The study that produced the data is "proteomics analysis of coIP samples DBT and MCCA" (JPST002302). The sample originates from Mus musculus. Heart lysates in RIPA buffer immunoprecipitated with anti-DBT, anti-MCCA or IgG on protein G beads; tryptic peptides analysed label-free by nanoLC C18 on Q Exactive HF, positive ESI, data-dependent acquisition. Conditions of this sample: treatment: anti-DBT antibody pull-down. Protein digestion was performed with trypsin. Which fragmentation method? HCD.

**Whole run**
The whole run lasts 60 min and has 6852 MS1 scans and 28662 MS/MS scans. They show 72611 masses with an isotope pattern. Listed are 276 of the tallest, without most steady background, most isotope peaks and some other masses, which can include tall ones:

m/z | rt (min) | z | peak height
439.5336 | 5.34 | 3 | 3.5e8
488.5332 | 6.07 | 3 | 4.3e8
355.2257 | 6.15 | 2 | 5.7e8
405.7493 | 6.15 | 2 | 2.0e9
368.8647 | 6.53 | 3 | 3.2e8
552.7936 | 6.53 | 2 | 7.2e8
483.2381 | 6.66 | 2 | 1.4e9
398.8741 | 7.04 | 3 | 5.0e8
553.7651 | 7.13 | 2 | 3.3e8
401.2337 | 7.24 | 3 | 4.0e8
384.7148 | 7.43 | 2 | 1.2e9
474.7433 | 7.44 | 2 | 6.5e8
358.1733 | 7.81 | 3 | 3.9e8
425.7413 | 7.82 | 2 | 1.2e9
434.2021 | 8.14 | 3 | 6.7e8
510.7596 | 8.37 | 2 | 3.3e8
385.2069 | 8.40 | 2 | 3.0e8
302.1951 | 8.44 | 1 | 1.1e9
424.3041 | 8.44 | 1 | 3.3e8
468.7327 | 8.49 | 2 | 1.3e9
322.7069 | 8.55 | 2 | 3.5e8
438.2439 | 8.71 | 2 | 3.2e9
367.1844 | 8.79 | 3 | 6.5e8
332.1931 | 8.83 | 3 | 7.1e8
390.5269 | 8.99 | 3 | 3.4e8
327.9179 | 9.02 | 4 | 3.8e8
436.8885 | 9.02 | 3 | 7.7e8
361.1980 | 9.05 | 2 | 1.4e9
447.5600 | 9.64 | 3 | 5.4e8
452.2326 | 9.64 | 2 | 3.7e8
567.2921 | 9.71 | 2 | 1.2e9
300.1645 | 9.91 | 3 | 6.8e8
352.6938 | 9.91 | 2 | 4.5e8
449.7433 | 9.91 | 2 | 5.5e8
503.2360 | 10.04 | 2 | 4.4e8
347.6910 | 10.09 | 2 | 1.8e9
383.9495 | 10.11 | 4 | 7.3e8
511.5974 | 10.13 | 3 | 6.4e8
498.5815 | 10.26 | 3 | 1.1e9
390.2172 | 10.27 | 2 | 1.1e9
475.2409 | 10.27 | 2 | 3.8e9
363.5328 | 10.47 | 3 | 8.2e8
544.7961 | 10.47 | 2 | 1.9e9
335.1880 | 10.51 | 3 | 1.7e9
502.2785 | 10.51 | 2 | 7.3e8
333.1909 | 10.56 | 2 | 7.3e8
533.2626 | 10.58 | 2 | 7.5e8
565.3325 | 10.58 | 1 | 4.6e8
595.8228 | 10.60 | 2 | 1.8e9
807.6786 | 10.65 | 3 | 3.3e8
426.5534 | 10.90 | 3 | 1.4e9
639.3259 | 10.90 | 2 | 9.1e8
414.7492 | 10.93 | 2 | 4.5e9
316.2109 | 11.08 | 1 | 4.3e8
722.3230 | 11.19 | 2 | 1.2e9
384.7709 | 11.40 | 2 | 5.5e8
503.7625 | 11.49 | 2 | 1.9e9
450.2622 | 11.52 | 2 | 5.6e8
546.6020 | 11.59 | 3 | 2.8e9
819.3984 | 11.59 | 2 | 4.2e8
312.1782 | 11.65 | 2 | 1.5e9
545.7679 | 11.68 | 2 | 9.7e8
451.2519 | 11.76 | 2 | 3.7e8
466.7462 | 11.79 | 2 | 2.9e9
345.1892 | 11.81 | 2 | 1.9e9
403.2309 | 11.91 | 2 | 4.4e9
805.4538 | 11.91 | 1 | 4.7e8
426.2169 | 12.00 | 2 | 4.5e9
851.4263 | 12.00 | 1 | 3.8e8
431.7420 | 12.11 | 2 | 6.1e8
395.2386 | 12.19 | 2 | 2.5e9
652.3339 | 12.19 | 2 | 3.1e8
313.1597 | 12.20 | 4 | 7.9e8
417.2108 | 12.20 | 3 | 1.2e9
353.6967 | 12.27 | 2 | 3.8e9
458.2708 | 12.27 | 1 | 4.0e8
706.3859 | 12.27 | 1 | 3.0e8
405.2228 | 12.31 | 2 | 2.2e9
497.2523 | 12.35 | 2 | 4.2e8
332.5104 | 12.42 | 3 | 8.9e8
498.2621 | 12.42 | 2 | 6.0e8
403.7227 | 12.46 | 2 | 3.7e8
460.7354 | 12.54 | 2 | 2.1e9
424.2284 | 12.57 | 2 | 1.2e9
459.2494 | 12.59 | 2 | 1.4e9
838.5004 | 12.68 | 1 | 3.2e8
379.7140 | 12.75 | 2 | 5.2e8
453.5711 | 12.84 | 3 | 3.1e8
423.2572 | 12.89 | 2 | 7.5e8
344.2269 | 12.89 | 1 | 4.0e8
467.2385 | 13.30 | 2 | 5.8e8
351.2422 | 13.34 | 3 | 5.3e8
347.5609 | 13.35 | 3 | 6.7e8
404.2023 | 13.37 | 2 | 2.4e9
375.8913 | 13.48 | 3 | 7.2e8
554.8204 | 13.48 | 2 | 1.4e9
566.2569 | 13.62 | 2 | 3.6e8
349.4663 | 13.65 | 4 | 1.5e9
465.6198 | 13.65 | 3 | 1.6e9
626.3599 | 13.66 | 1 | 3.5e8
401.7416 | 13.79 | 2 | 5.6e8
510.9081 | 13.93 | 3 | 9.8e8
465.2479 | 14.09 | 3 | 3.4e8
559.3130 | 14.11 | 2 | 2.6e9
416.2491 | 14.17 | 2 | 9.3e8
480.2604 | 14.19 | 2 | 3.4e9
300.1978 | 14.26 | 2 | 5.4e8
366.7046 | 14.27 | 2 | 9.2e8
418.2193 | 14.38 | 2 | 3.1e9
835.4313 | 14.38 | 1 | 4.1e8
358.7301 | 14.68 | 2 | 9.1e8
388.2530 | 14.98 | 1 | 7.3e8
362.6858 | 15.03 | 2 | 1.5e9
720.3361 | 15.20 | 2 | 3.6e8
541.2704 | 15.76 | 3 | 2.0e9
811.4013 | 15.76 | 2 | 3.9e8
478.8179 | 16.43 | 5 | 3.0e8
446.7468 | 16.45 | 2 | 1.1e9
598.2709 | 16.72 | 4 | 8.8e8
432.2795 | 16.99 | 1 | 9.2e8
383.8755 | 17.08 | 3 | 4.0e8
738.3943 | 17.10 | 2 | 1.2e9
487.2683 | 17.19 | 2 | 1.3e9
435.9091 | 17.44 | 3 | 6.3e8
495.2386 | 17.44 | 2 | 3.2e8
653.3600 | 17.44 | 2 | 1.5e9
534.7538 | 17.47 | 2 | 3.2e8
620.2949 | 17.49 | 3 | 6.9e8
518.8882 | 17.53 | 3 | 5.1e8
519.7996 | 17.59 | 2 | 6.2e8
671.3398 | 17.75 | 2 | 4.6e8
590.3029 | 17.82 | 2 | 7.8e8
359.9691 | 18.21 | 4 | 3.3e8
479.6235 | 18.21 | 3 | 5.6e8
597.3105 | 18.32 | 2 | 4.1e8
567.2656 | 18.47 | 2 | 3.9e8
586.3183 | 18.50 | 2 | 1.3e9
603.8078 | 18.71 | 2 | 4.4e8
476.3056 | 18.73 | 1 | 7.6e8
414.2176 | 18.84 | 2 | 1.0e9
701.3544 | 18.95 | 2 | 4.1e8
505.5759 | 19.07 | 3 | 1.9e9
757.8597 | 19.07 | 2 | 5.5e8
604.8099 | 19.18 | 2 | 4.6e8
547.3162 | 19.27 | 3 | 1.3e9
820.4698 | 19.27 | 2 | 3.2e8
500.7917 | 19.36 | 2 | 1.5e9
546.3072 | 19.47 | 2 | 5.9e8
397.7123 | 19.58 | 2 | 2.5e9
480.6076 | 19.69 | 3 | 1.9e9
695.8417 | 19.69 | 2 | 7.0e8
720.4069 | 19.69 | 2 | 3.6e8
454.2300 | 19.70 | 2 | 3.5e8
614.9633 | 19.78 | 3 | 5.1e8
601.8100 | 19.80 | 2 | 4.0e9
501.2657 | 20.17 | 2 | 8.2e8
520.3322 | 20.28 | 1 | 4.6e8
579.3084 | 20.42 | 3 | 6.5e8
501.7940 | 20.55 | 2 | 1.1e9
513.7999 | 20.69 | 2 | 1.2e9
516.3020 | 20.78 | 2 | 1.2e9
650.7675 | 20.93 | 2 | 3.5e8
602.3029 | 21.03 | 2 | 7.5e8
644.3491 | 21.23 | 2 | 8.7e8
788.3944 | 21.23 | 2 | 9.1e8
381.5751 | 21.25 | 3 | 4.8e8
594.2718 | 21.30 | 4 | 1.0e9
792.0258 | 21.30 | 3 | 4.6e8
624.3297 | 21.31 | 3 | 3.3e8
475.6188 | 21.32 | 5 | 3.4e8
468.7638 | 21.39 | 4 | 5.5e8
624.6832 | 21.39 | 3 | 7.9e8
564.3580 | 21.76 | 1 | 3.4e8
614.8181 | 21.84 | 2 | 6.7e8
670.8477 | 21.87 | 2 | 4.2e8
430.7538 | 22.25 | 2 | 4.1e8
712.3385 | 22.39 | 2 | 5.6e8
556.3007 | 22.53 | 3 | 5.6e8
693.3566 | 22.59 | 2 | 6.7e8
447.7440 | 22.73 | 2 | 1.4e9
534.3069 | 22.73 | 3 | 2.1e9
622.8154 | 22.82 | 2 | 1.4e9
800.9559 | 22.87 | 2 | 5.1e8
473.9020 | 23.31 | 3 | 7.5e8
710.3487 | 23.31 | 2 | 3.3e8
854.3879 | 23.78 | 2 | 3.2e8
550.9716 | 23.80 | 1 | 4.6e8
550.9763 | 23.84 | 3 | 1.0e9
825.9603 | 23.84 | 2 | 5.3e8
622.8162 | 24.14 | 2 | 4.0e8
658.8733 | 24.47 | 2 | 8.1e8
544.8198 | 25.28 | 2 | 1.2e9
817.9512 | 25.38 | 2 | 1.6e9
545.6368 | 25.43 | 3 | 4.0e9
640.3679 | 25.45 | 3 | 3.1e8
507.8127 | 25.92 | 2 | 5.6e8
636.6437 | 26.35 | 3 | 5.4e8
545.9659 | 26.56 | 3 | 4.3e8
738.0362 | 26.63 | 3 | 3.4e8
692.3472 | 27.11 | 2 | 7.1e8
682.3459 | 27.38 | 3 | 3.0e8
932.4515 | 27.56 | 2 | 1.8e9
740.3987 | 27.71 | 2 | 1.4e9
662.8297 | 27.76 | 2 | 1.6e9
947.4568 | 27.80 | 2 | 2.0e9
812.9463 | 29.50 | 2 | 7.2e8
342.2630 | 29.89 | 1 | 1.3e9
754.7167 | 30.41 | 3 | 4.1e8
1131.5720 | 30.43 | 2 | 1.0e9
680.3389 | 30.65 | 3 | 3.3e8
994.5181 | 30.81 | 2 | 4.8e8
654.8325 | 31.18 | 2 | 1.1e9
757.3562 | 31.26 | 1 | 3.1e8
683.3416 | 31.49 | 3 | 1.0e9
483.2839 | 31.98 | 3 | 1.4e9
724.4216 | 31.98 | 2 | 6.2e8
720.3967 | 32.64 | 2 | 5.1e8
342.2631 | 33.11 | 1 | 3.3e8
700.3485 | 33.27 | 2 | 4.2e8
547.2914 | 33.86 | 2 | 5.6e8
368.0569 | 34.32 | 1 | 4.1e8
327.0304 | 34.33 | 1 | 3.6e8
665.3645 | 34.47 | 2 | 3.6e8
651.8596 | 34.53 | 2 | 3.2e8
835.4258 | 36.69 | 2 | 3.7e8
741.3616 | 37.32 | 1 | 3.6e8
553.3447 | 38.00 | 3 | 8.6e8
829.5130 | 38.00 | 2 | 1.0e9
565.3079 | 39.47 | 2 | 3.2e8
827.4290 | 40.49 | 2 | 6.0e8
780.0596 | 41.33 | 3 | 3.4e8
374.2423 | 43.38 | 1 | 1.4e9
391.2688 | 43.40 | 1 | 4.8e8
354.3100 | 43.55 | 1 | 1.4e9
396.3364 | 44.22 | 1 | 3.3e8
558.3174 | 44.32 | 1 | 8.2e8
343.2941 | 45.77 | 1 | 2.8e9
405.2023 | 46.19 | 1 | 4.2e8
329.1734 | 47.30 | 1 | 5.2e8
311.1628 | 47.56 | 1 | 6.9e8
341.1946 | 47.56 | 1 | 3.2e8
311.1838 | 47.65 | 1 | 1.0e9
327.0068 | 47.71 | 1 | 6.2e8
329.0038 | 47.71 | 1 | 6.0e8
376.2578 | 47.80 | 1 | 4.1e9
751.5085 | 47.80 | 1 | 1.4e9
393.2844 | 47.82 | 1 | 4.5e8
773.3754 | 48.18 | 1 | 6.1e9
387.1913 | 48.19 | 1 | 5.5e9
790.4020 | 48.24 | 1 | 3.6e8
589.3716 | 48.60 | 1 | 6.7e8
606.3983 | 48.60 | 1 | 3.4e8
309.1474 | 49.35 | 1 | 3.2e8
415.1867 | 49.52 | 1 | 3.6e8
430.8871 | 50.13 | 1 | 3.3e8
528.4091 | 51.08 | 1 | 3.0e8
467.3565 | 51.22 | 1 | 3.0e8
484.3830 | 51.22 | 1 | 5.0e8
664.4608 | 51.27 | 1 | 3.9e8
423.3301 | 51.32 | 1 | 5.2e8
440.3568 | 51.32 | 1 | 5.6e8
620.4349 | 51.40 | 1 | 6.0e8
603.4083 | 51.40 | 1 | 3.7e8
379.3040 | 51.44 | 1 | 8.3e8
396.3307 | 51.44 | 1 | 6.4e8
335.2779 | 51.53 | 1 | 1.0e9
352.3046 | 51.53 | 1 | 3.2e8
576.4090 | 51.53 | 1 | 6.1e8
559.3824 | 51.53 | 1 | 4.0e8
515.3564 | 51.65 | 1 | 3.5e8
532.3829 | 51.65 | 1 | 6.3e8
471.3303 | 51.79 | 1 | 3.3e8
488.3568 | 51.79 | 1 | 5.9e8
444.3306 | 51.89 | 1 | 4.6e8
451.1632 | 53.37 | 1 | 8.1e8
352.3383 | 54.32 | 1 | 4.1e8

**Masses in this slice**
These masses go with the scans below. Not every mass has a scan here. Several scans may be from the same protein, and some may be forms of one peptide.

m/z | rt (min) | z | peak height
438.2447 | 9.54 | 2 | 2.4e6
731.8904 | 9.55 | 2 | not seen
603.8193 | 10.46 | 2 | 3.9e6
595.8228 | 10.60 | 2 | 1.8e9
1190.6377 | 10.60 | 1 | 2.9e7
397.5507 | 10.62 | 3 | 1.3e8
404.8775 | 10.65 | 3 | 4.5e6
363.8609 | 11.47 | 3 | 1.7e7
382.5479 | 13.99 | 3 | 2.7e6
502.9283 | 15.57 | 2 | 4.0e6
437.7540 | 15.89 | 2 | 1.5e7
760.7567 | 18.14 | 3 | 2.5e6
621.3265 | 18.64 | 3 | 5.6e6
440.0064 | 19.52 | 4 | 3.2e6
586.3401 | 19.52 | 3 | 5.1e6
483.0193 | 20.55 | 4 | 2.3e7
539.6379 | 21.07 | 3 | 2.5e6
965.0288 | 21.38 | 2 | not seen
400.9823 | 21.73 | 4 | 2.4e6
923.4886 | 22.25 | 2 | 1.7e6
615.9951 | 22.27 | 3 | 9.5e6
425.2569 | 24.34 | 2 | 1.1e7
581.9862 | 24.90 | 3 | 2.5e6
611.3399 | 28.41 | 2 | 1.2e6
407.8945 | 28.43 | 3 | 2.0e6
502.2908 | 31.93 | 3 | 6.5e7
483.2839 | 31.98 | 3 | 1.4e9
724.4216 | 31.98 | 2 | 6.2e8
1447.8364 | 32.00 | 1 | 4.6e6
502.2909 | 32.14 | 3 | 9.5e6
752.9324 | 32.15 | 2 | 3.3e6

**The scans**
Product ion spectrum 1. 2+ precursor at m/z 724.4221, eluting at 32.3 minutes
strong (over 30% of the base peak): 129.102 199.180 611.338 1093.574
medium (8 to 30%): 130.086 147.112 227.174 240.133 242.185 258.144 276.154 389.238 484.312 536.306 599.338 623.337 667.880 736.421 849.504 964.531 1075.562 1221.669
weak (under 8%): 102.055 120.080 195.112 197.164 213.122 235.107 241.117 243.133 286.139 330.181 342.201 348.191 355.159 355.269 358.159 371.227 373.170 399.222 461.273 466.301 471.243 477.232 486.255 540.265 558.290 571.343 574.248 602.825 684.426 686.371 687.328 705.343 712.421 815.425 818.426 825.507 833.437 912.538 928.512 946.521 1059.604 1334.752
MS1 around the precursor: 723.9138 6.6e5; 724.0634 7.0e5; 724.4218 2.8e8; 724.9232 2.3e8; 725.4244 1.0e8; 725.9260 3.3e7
Best match: ILKEDILSFLEK (0.99)
From: Lipoamide acyltransferase component of branched-chain alpha-keto acid dehydrogenase complex, mitochondrial (Dbt, P53395)
Identified fragments: y1 147.112; y2 276.154; y3 389.238; y4 536.306; y5 623.337; y6 736.421; y7 849.504; y8 964.531; y9 1093.574; y10 1221.669; y10(2+) 611.338; y11 1334.752; y11(2+) 667.880; b2 227.174; b3 355.269; b4 484.312; b5 599.338; b6 712.421; b7 825.507; b8 912.538; b9 1059.604; y1-18 129.102; y1-17 130.086; y2-18 258.144; y3-18 371.227; y8-18 946.521; y9-18 1075.562; y10-17(2+) 602.825; b4-18 466.301; a2 199.180; a5 571.343; a6 684.426; int SF 235.107; int LK 242.185; int LE 243.133; int LSF-18 330.181; int DIL 342.201; int LSF 348.191; int KED-18 355.159; int EDI 358.159; int KED 373.170; int ILSF 461.273; int EDIL 471.243; int SFLE 477.232; int LKED 486.255; Imm-E 102.055; Imm-F 120.080

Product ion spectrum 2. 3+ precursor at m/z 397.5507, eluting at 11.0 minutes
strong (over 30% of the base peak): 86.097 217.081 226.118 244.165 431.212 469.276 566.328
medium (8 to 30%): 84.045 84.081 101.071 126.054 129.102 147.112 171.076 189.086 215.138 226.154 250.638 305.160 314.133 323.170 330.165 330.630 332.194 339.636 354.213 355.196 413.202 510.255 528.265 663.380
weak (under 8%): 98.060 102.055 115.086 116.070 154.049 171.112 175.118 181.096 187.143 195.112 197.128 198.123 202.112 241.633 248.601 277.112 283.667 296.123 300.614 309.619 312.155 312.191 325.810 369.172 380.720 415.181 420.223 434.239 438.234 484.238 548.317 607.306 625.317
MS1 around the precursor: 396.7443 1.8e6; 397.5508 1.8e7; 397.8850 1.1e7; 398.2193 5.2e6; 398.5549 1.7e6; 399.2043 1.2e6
Best match: SEITPPPPQPK (0.99)
From: Lipoamide acyltransferase component of branched-chain alpha-keto acid dehydrogenase complex, mitochondrial (Dbt, P53395)
Identified fragments: y1 147.112; y2 244.165; y4 469.276; y5 566.328; y5(2+) 283.667; y6 663.380; y6(2+) 332.194; y7(2+) 380.720; b2 217.081; b3 330.165; b4 431.212; b5 528.265; b6 625.317; y1-18 129.102; y2-18 226.154; y3-18 354.213; y3-17 355.196; b3-18 312.155; b4-18 413.202; b5-18 510.255; b6-18 607.306; a2 189.086; int IT-28 187.143; int PP 195.112; int IT-18 197.128; int PQ-28 198.123; int IT 215.138; int PQ 226.118; int ITP 312.191; int PPQ 323.170; int PPPQ 420.223; Imm-E-18 84.045; Imm-K-17 84.081; Imm-L/I 86.097; Imm-Q 101.071; Imm-E 102.055

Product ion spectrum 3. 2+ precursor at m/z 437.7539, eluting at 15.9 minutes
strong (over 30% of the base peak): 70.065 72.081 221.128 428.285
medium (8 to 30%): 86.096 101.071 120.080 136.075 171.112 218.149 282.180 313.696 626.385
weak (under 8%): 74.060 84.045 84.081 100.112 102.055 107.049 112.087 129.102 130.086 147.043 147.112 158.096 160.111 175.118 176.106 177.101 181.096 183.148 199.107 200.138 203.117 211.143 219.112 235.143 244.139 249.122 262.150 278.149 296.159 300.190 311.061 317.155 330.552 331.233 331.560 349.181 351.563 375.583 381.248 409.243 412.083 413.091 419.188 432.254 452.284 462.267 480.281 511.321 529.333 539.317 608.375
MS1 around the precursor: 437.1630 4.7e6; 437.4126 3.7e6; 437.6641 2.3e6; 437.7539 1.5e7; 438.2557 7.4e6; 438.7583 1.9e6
Best match: TFPTPIAK (0.99)
From: Lipoamide acyltransferase component of branched-chain alpha-keto acid dehydrogenase complex, mitochondrial (Dbt, P53395)
Identified fragments: y1 147.112; y2 218.149; y3 331.233; y4 428.285; y5 529.333; y6 626.385; y6(2+) 313.696; b2 249.122; y1-18 129.102; y1-17 130.086; y2-18 200.138; y5-18 511.321; y6-18 608.375; a1 74.060; a2 221.128; int PT-28 171.112; int PT-18 181.096; int PI-28 183.148; int PT 199.107; int PI 211.143; int PTP-18 278.149; int PIA 282.180; int PTP 296.159; int PTPI 409.243; int PTPIA 480.281; Imm-P 70.065; Imm-K-17 84.081; Imm-L/I 86.096; Imm-F 120.080

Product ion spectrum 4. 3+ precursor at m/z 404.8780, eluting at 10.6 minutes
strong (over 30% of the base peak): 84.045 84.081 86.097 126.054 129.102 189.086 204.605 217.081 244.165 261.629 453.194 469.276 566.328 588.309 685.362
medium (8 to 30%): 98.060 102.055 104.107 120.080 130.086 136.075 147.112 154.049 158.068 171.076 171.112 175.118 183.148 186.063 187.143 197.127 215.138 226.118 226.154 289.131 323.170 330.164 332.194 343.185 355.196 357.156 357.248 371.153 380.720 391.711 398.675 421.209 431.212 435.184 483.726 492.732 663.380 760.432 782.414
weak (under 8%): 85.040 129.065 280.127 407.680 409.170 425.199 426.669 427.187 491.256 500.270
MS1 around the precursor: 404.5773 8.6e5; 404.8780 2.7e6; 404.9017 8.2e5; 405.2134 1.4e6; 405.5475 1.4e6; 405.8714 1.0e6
Best match: unassigned

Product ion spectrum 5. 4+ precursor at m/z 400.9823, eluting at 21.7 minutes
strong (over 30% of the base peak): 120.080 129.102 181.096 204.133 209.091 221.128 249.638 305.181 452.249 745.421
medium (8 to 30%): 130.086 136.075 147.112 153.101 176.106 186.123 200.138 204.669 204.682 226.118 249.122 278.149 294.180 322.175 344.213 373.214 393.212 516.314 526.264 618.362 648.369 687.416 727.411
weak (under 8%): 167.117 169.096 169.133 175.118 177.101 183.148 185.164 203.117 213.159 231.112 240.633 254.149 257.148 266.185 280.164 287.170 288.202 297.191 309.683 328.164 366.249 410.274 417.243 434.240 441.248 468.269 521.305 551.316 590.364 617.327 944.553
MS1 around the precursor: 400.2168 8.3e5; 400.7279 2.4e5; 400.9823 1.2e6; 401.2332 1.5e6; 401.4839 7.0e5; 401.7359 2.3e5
Against scan 3, the neutral mass is about 726.41 Da heavier. The peaks in common include that scan's b2 and y1. Moved by the same mass: scan 3's y2 to 944.553 (y9 here).
Best match: TFPTPIAKPPVFTGK (0.99)
From: Lipoamide acyltransferase component of branched-chain alpha-keto acid dehydrogenase complex, mitochondrial (Dbt, P53395)
Identified fragments: y1 147.112; y2 204.133; y3 305.181; y4 452.249; y5 551.316; y6 648.369; y7 745.421; y7(2+) 373.214; y9 944.553; b2 249.122; y1-18 129.102; y1-17 130.086; y2-18 186.123; y3-18 287.170; y4-18 434.240; y7-18 727.411; b2-18 231.112; b3-18 328.164; b5-18 526.264; b9-18(2+) 468.269; a2 221.128; int AK 200.138; int PPV 294.180; int AKP 297.191; int PIAK 410.274; int PPVF 441.248; Imm-F 120.080

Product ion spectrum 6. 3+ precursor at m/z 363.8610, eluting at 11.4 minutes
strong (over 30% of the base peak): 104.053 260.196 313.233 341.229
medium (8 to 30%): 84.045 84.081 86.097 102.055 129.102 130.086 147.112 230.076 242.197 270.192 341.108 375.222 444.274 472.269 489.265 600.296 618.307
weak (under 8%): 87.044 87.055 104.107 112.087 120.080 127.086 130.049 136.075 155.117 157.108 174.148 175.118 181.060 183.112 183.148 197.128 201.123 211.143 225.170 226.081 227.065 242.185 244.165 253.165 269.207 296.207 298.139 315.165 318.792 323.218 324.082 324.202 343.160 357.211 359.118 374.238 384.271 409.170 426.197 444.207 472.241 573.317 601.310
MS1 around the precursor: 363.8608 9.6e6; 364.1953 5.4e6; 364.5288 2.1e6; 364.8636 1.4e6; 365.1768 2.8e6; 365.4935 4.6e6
Best match: RLAMENN[Deamidated]IK (0.65) / RLAMEN[Deamidated]NIK (0.35)
From: Lipoamide acyltransferase component of branched-chain alpha-keto acid dehydrogenase complex, mitochondrial (Dbt, P53395)
Identified fragments for the first candidate: y1 147.112; y2 260.196; y3 375.222; y4 489.265; y5 618.307; b2 270.192; b3 341.229; b4 472.269; b5 601.310; y1-18 129.102; y1-17 130.086; y2-18 242.185; y3-18 357.211; y5-18 600.296; b2-17 253.165; b2-17(2+) 127.086; b3-18 323.218; b3-17 324.202; a2 242.197; a3 313.233; a4 444.274; a5 573.317; int NN[Deamidated] 230.076; int ENN[Deamidated]-18 341.108; int NN[Deamidated]I 343.160; int ENN[Deamidated] 359.118; Imm-E-18 84.045; Imm-K-17 84.081; Imm-L/I 86.097; Imm-N 87.055; Imm-E 102.055; Imm-M 104.053; Imm-R-17 112.087

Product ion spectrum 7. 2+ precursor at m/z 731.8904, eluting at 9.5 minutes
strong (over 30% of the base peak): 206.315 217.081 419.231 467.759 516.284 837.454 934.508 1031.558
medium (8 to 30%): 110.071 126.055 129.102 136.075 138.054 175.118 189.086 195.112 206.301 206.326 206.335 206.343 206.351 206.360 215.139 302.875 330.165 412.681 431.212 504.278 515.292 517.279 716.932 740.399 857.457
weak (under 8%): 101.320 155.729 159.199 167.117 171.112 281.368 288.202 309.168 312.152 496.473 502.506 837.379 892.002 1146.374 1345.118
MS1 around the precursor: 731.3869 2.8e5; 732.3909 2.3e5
Best match: SEITPPPPQPKDR as its M+1 isotope (0.99)
From: Lipoamide acyltransferase component of branched-chain alpha-keto acid dehydrogenase complex, mitochondrial (Dbt, P53395)
Identified fragments: y1 175.118; y4 515.292; y6 740.399; y7 837.454; y7(2+) 419.231; y8 934.508; y8(2+) 467.759; y9 1031.558; y9(2+) 516.284; b2 217.081; b3 330.165; b4 431.212; b3-18 312.152; a2 189.086; int PP-28 167.117; int PP 195.112; int IT 215.139; int PPPPQ 517.279

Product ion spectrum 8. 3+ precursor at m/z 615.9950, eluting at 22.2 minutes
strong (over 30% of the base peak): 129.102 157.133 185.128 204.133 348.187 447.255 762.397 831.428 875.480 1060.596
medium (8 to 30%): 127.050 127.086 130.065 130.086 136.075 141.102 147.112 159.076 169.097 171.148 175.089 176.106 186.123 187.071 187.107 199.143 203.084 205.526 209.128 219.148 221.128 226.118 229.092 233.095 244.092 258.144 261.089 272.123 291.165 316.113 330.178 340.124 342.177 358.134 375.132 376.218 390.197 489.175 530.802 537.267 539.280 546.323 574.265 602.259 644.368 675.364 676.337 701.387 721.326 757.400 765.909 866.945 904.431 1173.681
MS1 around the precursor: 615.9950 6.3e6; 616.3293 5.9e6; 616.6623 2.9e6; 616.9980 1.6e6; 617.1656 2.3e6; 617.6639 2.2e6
Best match: LAMENNIK[Carbamidomethyl]LSEVVGSGK (0.90)
From: Lipoamide acyltransferase component of branched-chain alpha-keto acid dehydrogenase complex, mitochondrial (Dbt, P53395)
Identified fragments: y1 147.112; y2 204.133; y3 291.165; y4 348.187; y5 447.255; y6 546.323; y7 675.364; y8 762.397; y9 875.480; y10 1060.596; y10(2+) 530.802; y11 1173.681; y12(2+) 644.368; y13(2+) 701.387; y14(2+) 765.909; y15(2+) 831.428; y16(2+) 866.945; b2 185.128; y1-18 129.102; y1-17 130.086; y2-18 186.123; y2-17 187.107; y4-18 330.178; y14-17(2+) 757.400; a2 157.133; int VV-28 171.148; int AM-28 175.089; int VV 199.143; int AM 203.084; int NN 229.092; int ME-28 233.095; int EN 244.092; int ME 261.089; int ENN-18 340.124; int NNI 342.177; int ENN 358.134; int MEN 375.132; int MENN 489.175

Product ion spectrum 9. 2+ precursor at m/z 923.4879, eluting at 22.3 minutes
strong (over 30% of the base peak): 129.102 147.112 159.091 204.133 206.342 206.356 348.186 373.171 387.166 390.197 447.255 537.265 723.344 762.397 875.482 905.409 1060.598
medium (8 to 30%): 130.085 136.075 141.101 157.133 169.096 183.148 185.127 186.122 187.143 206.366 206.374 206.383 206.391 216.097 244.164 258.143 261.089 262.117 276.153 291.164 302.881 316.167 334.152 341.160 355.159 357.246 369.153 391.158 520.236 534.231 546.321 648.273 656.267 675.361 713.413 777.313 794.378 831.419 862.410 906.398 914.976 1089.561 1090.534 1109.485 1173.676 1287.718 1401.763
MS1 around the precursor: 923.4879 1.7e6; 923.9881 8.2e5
Same neutral mass as scan 8, at another charge and at about the same time. The peaks in common include scan 8's y5, y6, y7, y8, y9, y10, y11 and y15(2+).
Best match: LAMENNIK[Carbamidomethyl]LSEVVGSGK (0.90)
From: Lipoamide acyltransferase component of branched-chain alpha-keto acid dehydrogenase complex, mitochondrial (Dbt, P53395)
Identified fragments: y1 147.112; y2 204.133; y3 291.164; y4 348.186; y5 447.255; y6 546.321; y7 675.361; y8 762.397; y9 875.482; y10 1060.598; y11 1173.676; y12 1287.718; y13 1401.763; y15(2+) 831.419; b2 185.127; b3 316.167; y1-18 129.102; y1-17 130.085; y2-18 186.122; b6-17 656.267; a2 157.133; precursor-17(2+) 914.976

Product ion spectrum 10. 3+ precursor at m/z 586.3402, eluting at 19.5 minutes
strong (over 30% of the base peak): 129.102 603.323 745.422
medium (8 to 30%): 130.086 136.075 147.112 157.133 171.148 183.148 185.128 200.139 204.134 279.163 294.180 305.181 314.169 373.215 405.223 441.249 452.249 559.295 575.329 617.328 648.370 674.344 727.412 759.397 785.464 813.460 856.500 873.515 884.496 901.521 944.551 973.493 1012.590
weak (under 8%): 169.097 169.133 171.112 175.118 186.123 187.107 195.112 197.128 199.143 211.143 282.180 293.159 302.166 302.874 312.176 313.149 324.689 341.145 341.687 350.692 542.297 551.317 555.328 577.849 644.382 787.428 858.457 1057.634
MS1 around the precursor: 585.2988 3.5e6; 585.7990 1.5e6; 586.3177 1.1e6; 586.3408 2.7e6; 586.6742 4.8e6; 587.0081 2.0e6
Against scan 5, the neutral mass is about 156.10 Da heavier. The peaks in common include that scan's y2, y3, y4, y5, y6, y7, y7(2+) and y9. Shifted by that mass: that scan's b2 to 405.223 (b3 here).
Best match: RTFPTPIAKPPVFTGK (0.99)
From: Lipoamide acyltransferase component of branched-chain alpha-keto acid dehydrogenase complex, mitochondrial (Dbt, P53395)
Identified fragments: y1 147.112; y2 204.134; y3 305.181; y4 452.249; y5 551.317; y6 648.370; y6(2+) 324.689; y7 745.422; y7(2+) 373.215; y8 873.515; y9 944.551; y10 1057.634; y11(2+) 577.849; b3 405.223; b5 603.323; b5(2+) 302.166; b6(2+) 350.692; b7 813.460; b8 884.496; b9 1012.590; b10(2+) 555.328; y1-18 129.102; y1-17 130.086; y2-18 186.123; y2-17 187.107; y7-18 727.412; b5-18(2+) 293.159; b6-18(2+) 341.687; b12-18(2+) 644.382; a5 575.329; a7 785.464; a8 856.500; int IA-28 157.133; int PV-28 169.133; int PI-28 183.148; int IA 185.128; int PP 195.112; int PV 197.128; int AK 200.139; int PI 211.143; int PIA 282.180; int PPV 294.180; int PPVF 441.249; int PPVFT 542.297

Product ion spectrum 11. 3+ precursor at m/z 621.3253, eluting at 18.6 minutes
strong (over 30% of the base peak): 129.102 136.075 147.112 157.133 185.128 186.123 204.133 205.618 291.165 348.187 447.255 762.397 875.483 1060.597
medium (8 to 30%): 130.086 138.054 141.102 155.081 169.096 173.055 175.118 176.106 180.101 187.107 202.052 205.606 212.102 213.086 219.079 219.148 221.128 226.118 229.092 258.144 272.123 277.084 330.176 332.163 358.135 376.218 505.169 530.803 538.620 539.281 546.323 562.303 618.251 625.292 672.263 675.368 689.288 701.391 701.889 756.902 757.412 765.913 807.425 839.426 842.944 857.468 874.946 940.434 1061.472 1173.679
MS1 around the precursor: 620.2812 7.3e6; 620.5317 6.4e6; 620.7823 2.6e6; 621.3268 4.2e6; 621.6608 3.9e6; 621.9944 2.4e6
Relative to scan 8, the neutral mass is about 15.99 Da heavier. The peaks in common include scan 8's y7, y8, y9, y10, y10(2+), y11, y13(2+) and y14(2+). Shifted by that mass, divided by the ion's charge: scan 8's y15(2+) to 839.426, y16(2+) to 874.946.
Best match: LAM[Oxidation]ENNIK[Carbamidomethyl]LSEVVGSGK (0.90)
From: Lipoamide acyltransferase component of branched-chain alpha-keto acid dehydrogenase complex, mitochondrial (Dbt, P53395)
Identified fragments: y1 147.112; y2 204.133; y3 291.165; y4 348.187; y5 447.255; y6 546.323; y7 675.368; y8 762.397; y9 875.483; y10 1060.597; y10(2+) 530.803; y11 1173.679; y13(2+) 701.391; y14(2+) 765.913; y15(2+) 839.426; y16(2+) 874.946; b2 185.128; b3 332.163; b6 689.288; y1-18 129.102; y1-17 130.086; y2-18 186.123; y2-17 187.107; y4-18 330.176; y9-18 857.468; y14-18(2+) 756.902; y15-64(2+) 807.425; y16-64(2+) 842.944; b6-64 625.292; b6-17 672.263; a2 157.133; int AM[Oxidation] 219.079; int NN 229.092; int M[Oxidation]E 277.084; int ENN 358.135; int M[Oxidation]ENN 505.169; y13(2+) 13C 701.889

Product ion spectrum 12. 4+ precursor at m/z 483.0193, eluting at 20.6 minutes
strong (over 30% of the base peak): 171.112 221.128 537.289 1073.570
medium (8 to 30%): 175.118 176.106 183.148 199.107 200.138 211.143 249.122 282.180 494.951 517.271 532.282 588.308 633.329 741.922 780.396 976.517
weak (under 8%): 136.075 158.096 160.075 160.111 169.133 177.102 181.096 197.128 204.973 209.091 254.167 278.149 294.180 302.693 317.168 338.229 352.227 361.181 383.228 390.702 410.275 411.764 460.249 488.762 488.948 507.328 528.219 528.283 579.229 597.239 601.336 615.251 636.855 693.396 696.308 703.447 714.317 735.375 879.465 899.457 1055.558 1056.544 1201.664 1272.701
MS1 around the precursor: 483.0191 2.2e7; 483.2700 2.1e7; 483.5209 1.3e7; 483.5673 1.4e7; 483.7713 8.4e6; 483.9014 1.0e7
Against scan 5, the neutral mass is about 328.15 Da heavier. Recurring here: that scan's b2. Shifted by that mass: scan 5's y2 to 532.282 (y4 here), y3 to 633.329 (y5 here), y4 to 780.396 (y6 here), y5 to 879.465 (y7 here), y6 to 976.517 (y8 here).
Best match: TFPTPIAKPPVFTGK[Carbamidomethyl]DR (0.70)
From: Lipoamide acyltransferase component of branched-chain alpha-keto acid dehydrogenase complex, mitochondrial (Dbt, P53395), if the peptide is right
Identified fragments: y1 175.118; y4 532.282; y5 633.329; y5(2+) 317.168; y6 780.396; y6(2+) 390.702; y7 879.465; y8 976.517; y8(2+) 488.762; y9 1073.570; y9(2+) 537.289; y10 1201.664; y10(2+) 601.336; y11 1272.701; y11(2+) 636.855; y12(2+) 693.396; y13(2+) 741.922; y13(3+) 494.951; b2 249.122; y9-18 1055.558; y9-17 1056.544; y9-18(2+) 528.283; a2 221.128; int PV-28 169.133; int PT-28 171.112; int PT-18 181.096; int PI-28 183.148; int PV 197.128; int PT 199.107; int AK 200.138; int PI 211.143; int PIA 282.180; int PPV 294.180; int TPIA 383.228; int PIAK 410.275; int PIAKP 507.328

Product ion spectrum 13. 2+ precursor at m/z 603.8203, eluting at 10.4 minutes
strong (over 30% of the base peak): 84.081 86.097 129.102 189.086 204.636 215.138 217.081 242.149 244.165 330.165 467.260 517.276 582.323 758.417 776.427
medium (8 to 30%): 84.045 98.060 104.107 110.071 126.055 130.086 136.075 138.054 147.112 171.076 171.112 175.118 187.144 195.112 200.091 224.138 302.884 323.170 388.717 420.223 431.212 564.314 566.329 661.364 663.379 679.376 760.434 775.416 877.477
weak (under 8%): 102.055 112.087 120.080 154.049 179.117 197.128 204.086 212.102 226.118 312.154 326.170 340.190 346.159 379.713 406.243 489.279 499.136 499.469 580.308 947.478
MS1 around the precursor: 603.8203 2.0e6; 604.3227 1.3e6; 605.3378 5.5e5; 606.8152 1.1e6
Best match: SEITPPPP[Oxidation]QPK (0.30) / SEITPPP[Oxidation]PQPK (0.30) / SEITPP[Oxidation]PPQPK (0.10)
From: Lipoamide acyltransferase component of branched-chain alpha-keto acid dehydrogenase complex, mitochondrial (Dbt, P53395), if the peptide is right
Identified fragments for the first candidate: y1 147.112; y2 244.165; y5 582.323; y6 679.376; y6(2+) 340.190; y7 776.427; y7(2+) 388.717; y8 877.477; b2 217.081; b3 330.165; b4 431.212; y1-18 129.102; y1-17 130.086; y4-18 467.260; b3-18 312.154; a2 189.086; Imm-E-18 84.045; Imm-K-17 84.081; Imm-L/I 86.097; Imm-E 102.055

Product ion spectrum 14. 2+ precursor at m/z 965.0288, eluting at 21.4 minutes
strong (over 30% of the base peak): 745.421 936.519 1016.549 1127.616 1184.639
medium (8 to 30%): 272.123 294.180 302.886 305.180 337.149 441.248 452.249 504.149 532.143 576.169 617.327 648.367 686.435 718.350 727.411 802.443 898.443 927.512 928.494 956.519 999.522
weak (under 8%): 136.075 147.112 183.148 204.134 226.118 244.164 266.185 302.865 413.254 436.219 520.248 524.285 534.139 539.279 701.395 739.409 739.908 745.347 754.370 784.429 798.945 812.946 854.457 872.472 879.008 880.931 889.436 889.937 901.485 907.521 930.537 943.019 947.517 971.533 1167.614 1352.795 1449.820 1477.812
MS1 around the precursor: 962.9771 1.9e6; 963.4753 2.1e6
Relative to scan 10, this peptide measures about 172.04 Da heavier. Shared peaks include that scan's y1, y2, y3, y4, y6 and y7. Moved by the same mass: that scan's b9 to 1184.639 (b10 here).
Best match: DRTFPTPIAK[Carbamidomethyl]PPVFTGK (0.75)
From: Lipoamide acyltransferase component of branched-chain alpha-keto acid dehydrogenase complex, mitochondrial (Dbt, P53395), if the peptide is right
Identified fragments: y1 147.112; y2 204.134; y3 305.180; y4 452.249; y6 648.367; y7 745.421; y8 930.537; y16(2+) 907.521; b4 520.248; b6 718.350; b8 928.494; b9 999.522; b10 1184.639; b13 1477.812; b13(2+) 739.409; b14(2+) 812.946; y7-18 727.411; b10-17 1167.614; b15-18(2+) 854.457; a9 971.533; a13 1449.820; precursor-17(2+) 956.519; int PPV 294.180; int PPVF 441.248; b13(2+) 13C 739.908

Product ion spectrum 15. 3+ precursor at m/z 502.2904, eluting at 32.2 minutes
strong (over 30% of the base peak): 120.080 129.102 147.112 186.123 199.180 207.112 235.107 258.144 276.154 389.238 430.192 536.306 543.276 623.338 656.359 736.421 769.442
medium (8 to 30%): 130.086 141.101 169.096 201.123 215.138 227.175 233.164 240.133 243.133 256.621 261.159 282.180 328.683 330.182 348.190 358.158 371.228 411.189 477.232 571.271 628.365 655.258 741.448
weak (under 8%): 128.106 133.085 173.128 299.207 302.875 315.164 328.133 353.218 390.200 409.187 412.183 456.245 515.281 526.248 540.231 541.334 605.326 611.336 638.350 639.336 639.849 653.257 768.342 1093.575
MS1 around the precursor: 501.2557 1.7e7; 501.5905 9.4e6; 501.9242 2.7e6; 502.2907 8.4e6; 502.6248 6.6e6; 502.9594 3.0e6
Relative to scan 1, the neutral mass is about 57.02 Da heavier. Shared peaks include that scan's b2, y1, y2, y3, y4, y5, y6 and y9. Moved by the same mass, divided by the ion's charge: scan 1's b4 to 541.334, b5 to 656.359, b6 to 769.442, y10(2+) to 639.849.
Best match: ILK[Carbamidomethyl]EDILSFLEK (0.90)
From: Lipoamide acyltransferase component of branched-chain alpha-keto acid dehydrogenase complex, mitochondrial (Dbt, P53395)
Identified fragments: y1 147.112; y2 276.154; y3 389.238; y4 536.306; y5 623.338; y6 736.421; y9 1093.575; y10(2+) 639.849; b2 227.175; b4 541.334; b5 656.359; b5(2+) 328.683; b6 769.442; y1-18 129.102; y1-17 130.086; y2-18 258.144; y3-18 371.228; y5-18 605.326; b5-18 638.350; b5-17 639.336; a2 199.180; a5 628.365; a6 741.448; int LS-28 173.128; int LS 201.123; int SF-28 207.112; int LE-28 215.138; int FL-28 233.164; int SF 235.107; int LE 243.133; int FL 261.159; int LK[Carbamidomethyl] 299.207; int K[Carbamidomethyl]E 315.164; int LSF-18 330.182; int LSF 348.190; int EDI 358.158; int FLE 390.200; int K[Carbamidomethyl]ED-18 412.183; int K[Carbamidomethyl]ED 430.192; int SFLE 477.232; int LK[Carbamidomethyl]ED 543.276; Imm-F 120.080

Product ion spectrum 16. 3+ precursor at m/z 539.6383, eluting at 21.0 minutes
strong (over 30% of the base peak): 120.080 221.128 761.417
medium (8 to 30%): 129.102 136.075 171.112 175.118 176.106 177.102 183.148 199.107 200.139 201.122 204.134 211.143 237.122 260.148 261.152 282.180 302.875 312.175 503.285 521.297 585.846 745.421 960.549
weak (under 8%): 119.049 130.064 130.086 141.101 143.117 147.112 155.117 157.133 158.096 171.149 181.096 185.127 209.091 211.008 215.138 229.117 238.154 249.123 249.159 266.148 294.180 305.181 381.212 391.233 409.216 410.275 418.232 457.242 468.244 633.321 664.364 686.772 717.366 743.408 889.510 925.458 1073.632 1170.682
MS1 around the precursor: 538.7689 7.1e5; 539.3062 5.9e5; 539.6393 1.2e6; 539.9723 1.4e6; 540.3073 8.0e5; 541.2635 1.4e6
Compared with scan 5, this peptide measures about 15.99 Da heavier. Shared peaks include scan 5's b2, y1, y2 and y3. Moved by the same mass, divided by the ion's charge: that scan's y6 to 664.364, y7 to 761.417, y7(2+) to 381.212, y9 to 960.549.
Best match: TFPTPIAKPP[Oxidation]VFTGK (0.50)
From: Lipoamide acyltransferase component of branched-chain alpha-keto acid dehydrogenase complex, mitochondrial (Dbt, P53395), if the peptide is right
Identified fragments: y1 147.112; y2 204.134; y3 305.181; y6 664.364; y7 761.417; y7(2+) 381.212; y8 889.510; y9 960.549; y10 1073.632; y11 1170.682; y11(2+) 585.846; b2 249.123; y1-18 129.102; y1-17 130.086; y7-18 743.408; a2 221.128; int IA-28 157.133; int PT-28 171.112; int PT-18 181.096; int PI-28 183.148; int IA 185.127; int PT 199.107; int AK 200.139; int PI 211.143; int PIA 282.180; int PIAK 410.275; int PP[Oxidation]VF 457.242; Imm-F 120.080

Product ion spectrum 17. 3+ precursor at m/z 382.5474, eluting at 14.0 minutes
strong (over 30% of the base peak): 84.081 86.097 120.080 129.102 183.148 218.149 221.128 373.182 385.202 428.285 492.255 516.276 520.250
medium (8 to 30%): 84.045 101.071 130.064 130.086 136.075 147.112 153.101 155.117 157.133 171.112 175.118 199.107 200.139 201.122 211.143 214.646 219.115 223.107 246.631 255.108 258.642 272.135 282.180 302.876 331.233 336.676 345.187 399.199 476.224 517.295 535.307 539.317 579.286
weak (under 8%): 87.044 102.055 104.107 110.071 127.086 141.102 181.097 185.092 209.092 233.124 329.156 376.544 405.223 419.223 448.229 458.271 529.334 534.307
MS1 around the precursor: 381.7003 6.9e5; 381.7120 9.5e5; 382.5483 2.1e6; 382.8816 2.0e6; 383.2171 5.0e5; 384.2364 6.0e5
Against scan 3, this peptide measures about 271.13 Da heavier. Shared peaks include scan 3's y1, y2, y3, y4 and y5. Shifted by that mass: that scan's b2 to 520.250 (b4 here).
Best match: DRTFPTPIAK (0.99)
From: Lipoamide acyltransferase component of branched-chain alpha-keto acid dehydrogenase complex, mitochondrial (Dbt, P53395)
Identified fragments: y1 147.112; y2 218.149; y3 331.233; y4 428.285; y4(2+) 214.646; y5 529.334; b2 272.135; b3 373.182; b4 520.250; y1-18 129.102; y1-17 130.086; y2-18 200.139; y2-17 201.122; b2-17 255.108; b7-18(2+) 399.199; a3 345.187; a4 492.255; precursor-18(3+) 376.544; int PT-28 171.112; int PT-18 181.097; int PI-28 183.148; int PT 199.107; int PI 211.143; int PIA 282.180; int RTF 405.223; Imm-K-17 84.081; Imm-L/I 86.097; Imm-F 120.080

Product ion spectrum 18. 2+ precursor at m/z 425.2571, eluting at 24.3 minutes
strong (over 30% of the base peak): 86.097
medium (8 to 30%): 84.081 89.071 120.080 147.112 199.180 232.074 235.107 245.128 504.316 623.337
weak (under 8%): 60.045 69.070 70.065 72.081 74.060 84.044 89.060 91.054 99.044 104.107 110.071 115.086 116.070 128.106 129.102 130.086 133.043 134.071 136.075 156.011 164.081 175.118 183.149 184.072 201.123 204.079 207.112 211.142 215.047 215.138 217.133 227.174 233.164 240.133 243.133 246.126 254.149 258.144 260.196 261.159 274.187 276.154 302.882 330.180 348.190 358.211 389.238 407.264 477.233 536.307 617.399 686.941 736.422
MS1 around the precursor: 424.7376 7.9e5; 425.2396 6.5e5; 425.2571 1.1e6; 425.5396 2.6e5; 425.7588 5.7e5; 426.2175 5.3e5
Relative to scan 1, the neutral mass is about 598.33 Da lighter. Shared peaks include scan 1's b2, y1, y2, y3, y4, y5 and y6.
Best match: ILSFLEK (0.99)
From: Lipoamide acyltransferase component of branched-chain alpha-keto acid dehydrogenase complex, mitochondrial (Dbt, P53395)
Identified fragments: y1 147.112; y2 276.154; y3 389.238; y4 536.307; y5 623.337; y6 736.422; b2 227.174; y1-18 129.102; y1-17 130.086; y2-18 258.144; a2 199.180; int LS 201.123; int SF-28 207.112; int LE-28 215.138; int FL-28 233.164; int SF 235.107; int LE 243.133; int FL 261.159; int LSF-18 330.180; int LSF 348.190; int SFLE 477.233; Imm-S 60.045; Imm-E-18 84.044; Imm-K-17 84.081; Imm-L/I 86.097; Imm-F 120.080

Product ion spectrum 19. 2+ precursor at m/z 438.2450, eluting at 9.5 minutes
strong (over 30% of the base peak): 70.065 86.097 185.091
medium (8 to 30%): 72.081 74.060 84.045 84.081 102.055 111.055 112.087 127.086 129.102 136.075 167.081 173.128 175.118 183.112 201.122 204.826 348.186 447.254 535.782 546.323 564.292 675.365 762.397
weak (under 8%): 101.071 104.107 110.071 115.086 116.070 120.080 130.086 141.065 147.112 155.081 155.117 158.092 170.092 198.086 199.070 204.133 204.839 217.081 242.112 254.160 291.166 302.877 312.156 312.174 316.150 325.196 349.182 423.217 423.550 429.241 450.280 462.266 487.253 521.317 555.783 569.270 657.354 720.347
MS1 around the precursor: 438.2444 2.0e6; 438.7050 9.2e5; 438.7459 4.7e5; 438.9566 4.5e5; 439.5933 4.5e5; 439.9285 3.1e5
Compared with scan 9, this peptide measures about 970.49 Da lighter. Recurring here: scan 9's y1, y2, y3, y4, y5, y6, y7 and y8.
Best match: LSEVVGSGK (0.99)
From: Lipoamide acyltransferase component of branched-chain alpha-keto acid dehydrogenase complex, mitochondrial (Dbt, P53395)
Identified fragments: y1 147.112; y2 204.133; y3 291.166; y4 348.186; y5 447.254; y6 546.323; y7 675.365; y8 762.397; b2 201.122; y1-18 129.102; y1-17 130.086; y7-18 657.354; b2-18 183.112; b3-18 312.156; a2 173.128; int SEV 316.150; Imm-V 72.081; Imm-E-18 84.045; Imm-K-17 84.081; Imm-L/I 86.097; Imm-E 102.055

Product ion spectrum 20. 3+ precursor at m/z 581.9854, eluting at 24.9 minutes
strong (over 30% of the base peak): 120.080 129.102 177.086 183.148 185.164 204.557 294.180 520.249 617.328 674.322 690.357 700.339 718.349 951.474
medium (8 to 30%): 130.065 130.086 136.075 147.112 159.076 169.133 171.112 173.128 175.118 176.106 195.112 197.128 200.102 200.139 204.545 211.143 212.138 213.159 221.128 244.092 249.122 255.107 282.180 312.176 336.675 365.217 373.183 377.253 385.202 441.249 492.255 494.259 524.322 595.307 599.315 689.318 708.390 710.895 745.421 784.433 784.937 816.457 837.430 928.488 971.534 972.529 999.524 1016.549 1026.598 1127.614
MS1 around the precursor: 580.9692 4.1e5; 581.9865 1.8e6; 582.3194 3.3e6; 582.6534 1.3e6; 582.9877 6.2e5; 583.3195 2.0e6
Relative to scan 17, the neutral mass is about 598.31 Da heavier. The peaks in common include that scan's b3 and b4. Shifted by that mass: scan 17's y1 to 745.421 (y7 here), y2 to 816.457 (y8 here), y4 to 1026.598 (y10 here).
Best match: DRTFPTPIAKPPVFTG (0.99)
From: Lipoamide acyltransferase component of branched-chain alpha-keto acid dehydrogenase complex, mitochondrial (Dbt, P53395)
Identified fragments: y2 177.086; y6 617.328; y7 745.421; y8 816.457; y10 1026.598; b3 373.183; b4 520.249; b6 718.349; b8 928.488; b9 999.524; b10 1127.614; b13(2+) 710.895; b14(2+) 784.433; y2-18 159.076; y6-18 599.315; b2-17 255.107; b6-18 700.339; a4 492.255; a6 690.357; a9 971.534; int PV-28 169.133; int PI-28 183.148; int PP 195.112; int PV 197.128; int AK 200.139; int PI 211.143; int TF-28 221.128; int TF 249.122; int PIA 282.180; int PPV 294.180; int PPVF 441.249; Imm-F 120.080; b14(2+) 13C 784.937; a9 13C 972.529

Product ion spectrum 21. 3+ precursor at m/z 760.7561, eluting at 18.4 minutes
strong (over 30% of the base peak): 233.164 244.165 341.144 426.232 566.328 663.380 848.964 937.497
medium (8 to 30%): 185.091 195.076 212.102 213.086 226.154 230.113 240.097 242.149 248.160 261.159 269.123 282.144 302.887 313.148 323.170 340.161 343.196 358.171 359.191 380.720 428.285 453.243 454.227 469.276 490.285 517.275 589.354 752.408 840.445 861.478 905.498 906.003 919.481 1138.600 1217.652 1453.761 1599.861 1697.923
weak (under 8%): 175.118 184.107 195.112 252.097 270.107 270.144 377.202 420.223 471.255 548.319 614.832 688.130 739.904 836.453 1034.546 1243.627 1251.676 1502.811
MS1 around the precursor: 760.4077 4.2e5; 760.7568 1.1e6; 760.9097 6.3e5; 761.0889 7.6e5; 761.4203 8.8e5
Against scan 2, the neutral mass is about 1089.62 Da heavier. Shared peaks include scan 2's y2, y4, y5, y6 and y7(2+).
Best match: QTGAILPPSPKSEITPPPPQPK (0.99)
From: Lipoamide acyltransferase component of branched-chain alpha-keto acid dehydrogenase complex, mitochondrial (Dbt, P53395)
Identified fragments: y2 244.165; y4 469.276; y5 566.328; y6 663.380; y7(2+) 380.720; y8 861.478; y14 1502.811; y15 1599.861; y16(2+) 848.964; y17(2+) 905.498; b2 230.113; b4 358.171; b5 471.255; y2-18 226.154; y16-17(2+) 840.445; b2-18 212.102; b2-17 213.086; b3-18 269.123; b3-17 270.107; b4-18 340.161; b4-17 341.144; b5-18 453.243; b5-17 454.227; b15-17(2+) 752.408; int PS 185.091; int PP 195.112; int GAI 242.149; int PPS 282.144; int PPQ 323.170; int TGAI 343.196; int PPPQ 420.223; int PPPPQ 517.275; y17(2+) 13C 906.003

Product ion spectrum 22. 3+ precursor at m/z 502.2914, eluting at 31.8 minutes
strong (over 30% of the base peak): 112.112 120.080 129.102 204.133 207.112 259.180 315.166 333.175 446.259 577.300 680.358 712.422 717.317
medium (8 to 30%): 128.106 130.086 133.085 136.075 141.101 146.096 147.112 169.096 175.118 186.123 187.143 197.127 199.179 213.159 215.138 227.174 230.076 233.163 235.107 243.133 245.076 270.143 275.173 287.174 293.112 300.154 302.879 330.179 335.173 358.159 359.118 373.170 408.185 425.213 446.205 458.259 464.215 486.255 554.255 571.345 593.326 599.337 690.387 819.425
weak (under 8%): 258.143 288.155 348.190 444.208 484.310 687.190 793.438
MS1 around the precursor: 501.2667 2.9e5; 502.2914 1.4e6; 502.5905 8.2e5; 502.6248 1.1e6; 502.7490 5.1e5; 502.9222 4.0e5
Relative to scan 1, the neutral mass is about 57.02 Da heavier. Recurring here: that scan's b2, b4, b5, b6 and y1. Moved by the same mass: scan 1's y2 to 333.175, y3 to 446.259, y4 to 593.326, y5 to 680.358, y6 to 793.438.
Best match: ILKEDILSFLE[Carbamidomethyl]K (0.70)
From: Lipoamide acyltransferase component of branched-chain alpha-keto acid dehydrogenase complex, mitochondrial (Dbt, P53395), if the peptide is right
Identified fragments: y1 147.112; y2 333.175; y3 446.259; y4 593.326; y5 680.358; y6 793.438; b2 227.174; b4 484.310; b5 599.337; b6 712.422; y1-18 129.102; y1-17 130.086; y2-18 315.166; a2 199.179; a5 571.345; int LSF-18 330.179; int LSF 348.190; int EDI 358.159; int KED 373.170; int LKED 486.255; Imm-F 120.080

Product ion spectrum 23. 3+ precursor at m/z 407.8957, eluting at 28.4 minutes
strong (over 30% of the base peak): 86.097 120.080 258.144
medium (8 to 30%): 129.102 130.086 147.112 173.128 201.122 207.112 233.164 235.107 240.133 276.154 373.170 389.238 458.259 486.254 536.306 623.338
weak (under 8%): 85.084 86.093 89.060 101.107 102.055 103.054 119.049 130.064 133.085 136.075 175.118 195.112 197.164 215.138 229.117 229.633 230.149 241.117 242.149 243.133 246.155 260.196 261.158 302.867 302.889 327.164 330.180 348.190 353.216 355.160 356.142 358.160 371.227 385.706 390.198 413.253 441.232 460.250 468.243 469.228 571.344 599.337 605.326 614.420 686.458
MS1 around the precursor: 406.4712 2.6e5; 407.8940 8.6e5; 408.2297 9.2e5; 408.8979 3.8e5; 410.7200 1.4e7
Against scan 1, the neutral mass is about 226.16 Da lighter. Recurring here: scan 1's y1, y2, y3, y4 and y5. Moved by the same mass: that scan's b4 to 258.144 (b2 here), b5 to 373.170 (b3 here), b6 to 486.254 (b4 here), b7 to 599.337 (b5 here).
Best match: KEDILSFLEK (0.99)
From: Lipoamide acyltransferase component of branched-chain alpha-keto acid dehydrogenase complex, mitochondrial (Dbt, P53395)
Identified fragments: y1 147.112; y2 276.154; y3 389.238; y4 536.306; y5 623.338; b2 258.144; b3 373.170; b4 486.254; b5 599.337; y1-18 129.102; y1-17 130.086; y3-18 371.227; y5-18 605.326; b2-18 240.133; b2-17 241.117; b3-18 355.160; b3-17 356.142; b4-18 468.243; b4-17 469.228; a1 101.107; a2 230.149; a4 458.259; a5 571.344; int LS-28 173.128; int LS 201.122; int SF-28 207.112; int LE-28 215.138; int DI 229.117; int FL-28 233.164; int SF 235.107; int LE 243.133; int FL 261.158; int LSF-18 330.180; int LSF 348.190; int EDI 358.160; int FLE 390.198; Imm-L/I 86.097; Imm-E 102.055; Imm-F 120.080

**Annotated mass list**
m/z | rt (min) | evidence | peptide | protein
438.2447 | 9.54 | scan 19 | LSEVVGSGK | Dbt
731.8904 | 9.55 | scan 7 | SEITPPPPQPKDR as its M+1 isotope | Dbt
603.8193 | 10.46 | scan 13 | SEITPPPP[Oxidation]QPK (only a guess) | Dbt, if the peptide is right
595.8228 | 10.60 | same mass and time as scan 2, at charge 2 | SEITPPPPQPK | Dbt
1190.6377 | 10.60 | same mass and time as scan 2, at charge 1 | SEITPPPPQPK | Dbt
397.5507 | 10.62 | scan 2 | SEITPPPPQPK | Dbt
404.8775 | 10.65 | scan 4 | unknown | -
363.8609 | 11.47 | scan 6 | RLAMENN[Deamidated]IK (site uncertain) | Dbt
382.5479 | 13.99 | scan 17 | DRTFPTPIAK | Dbt
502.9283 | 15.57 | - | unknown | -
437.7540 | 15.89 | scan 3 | TFPTPIAK | Dbt
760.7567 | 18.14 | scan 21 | QTGAILPPSPKSEITPPPPQPK | Dbt
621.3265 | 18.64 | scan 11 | LAM[Oxidation]ENNIK[Carbamidomethyl]LSEVVGSGK | Dbt
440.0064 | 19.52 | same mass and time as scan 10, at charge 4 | RTFPTPIAKPPVFTGK | Dbt
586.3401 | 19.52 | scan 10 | RTFPTPIAKPPVFTGK | Dbt
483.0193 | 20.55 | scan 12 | TFPTPIAKPPVFTGK[Carbamidomethyl]DR (uncertain) | Dbt, if the peptide is right
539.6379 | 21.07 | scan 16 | TFPTPIAKPP[Oxidation]VFTGK (uncertain) | Dbt, if the peptide is right
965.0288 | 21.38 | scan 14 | DRTFPTPIAK[Carbamidomethyl]PPVFTGK (uncertain) | Dbt, if the peptide is right
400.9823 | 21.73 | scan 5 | TFPTPIAKPPVFTGK | Dbt
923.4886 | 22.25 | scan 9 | LAMENNIK[Carbamidomethyl]LSEVVGSGK | Dbt
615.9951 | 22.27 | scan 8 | LAMENNIK[Carbamidomethyl]LSEVVGSGK | Dbt
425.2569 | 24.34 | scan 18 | ILSFLEK | Dbt
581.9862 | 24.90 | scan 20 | DRTFPTPIAKPPVFTG | Dbt
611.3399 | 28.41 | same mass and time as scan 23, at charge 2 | KEDILSFLEK | Dbt
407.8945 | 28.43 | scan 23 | KEDILSFLEK | Dbt
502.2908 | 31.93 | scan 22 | ILKEDILSFLE[Carbamidomethyl]K (uncertain) | Dbt, if the peptide is right
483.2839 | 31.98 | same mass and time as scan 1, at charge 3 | ILKEDILSFLEK | Dbt
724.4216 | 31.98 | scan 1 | ILKEDILSFLEK | Dbt
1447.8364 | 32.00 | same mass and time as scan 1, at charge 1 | ILKEDILSFLEK | Dbt
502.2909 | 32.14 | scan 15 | ILK[Carbamidomethyl]EDILSFLEK | Dbt
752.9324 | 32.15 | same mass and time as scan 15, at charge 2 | ILK[Carbamidomethyl]EDILSFLEK | Dbt

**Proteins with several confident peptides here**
- Scans 1, 2, 3, 5, 6, 7, 8, 9, 10, 11, 15, 17, 18, 19, 20, 21 and 23: 14 peptides of Lipoamide acyltransferase component of branched-chain alpha-keto acid dehydrogenase complex, mitochondrial (Dbt, P53395). These scans cover residues 179-196 and 200-250 of its 482 residues. Scans 12, 13, 14, 16 and 22 may belong here too.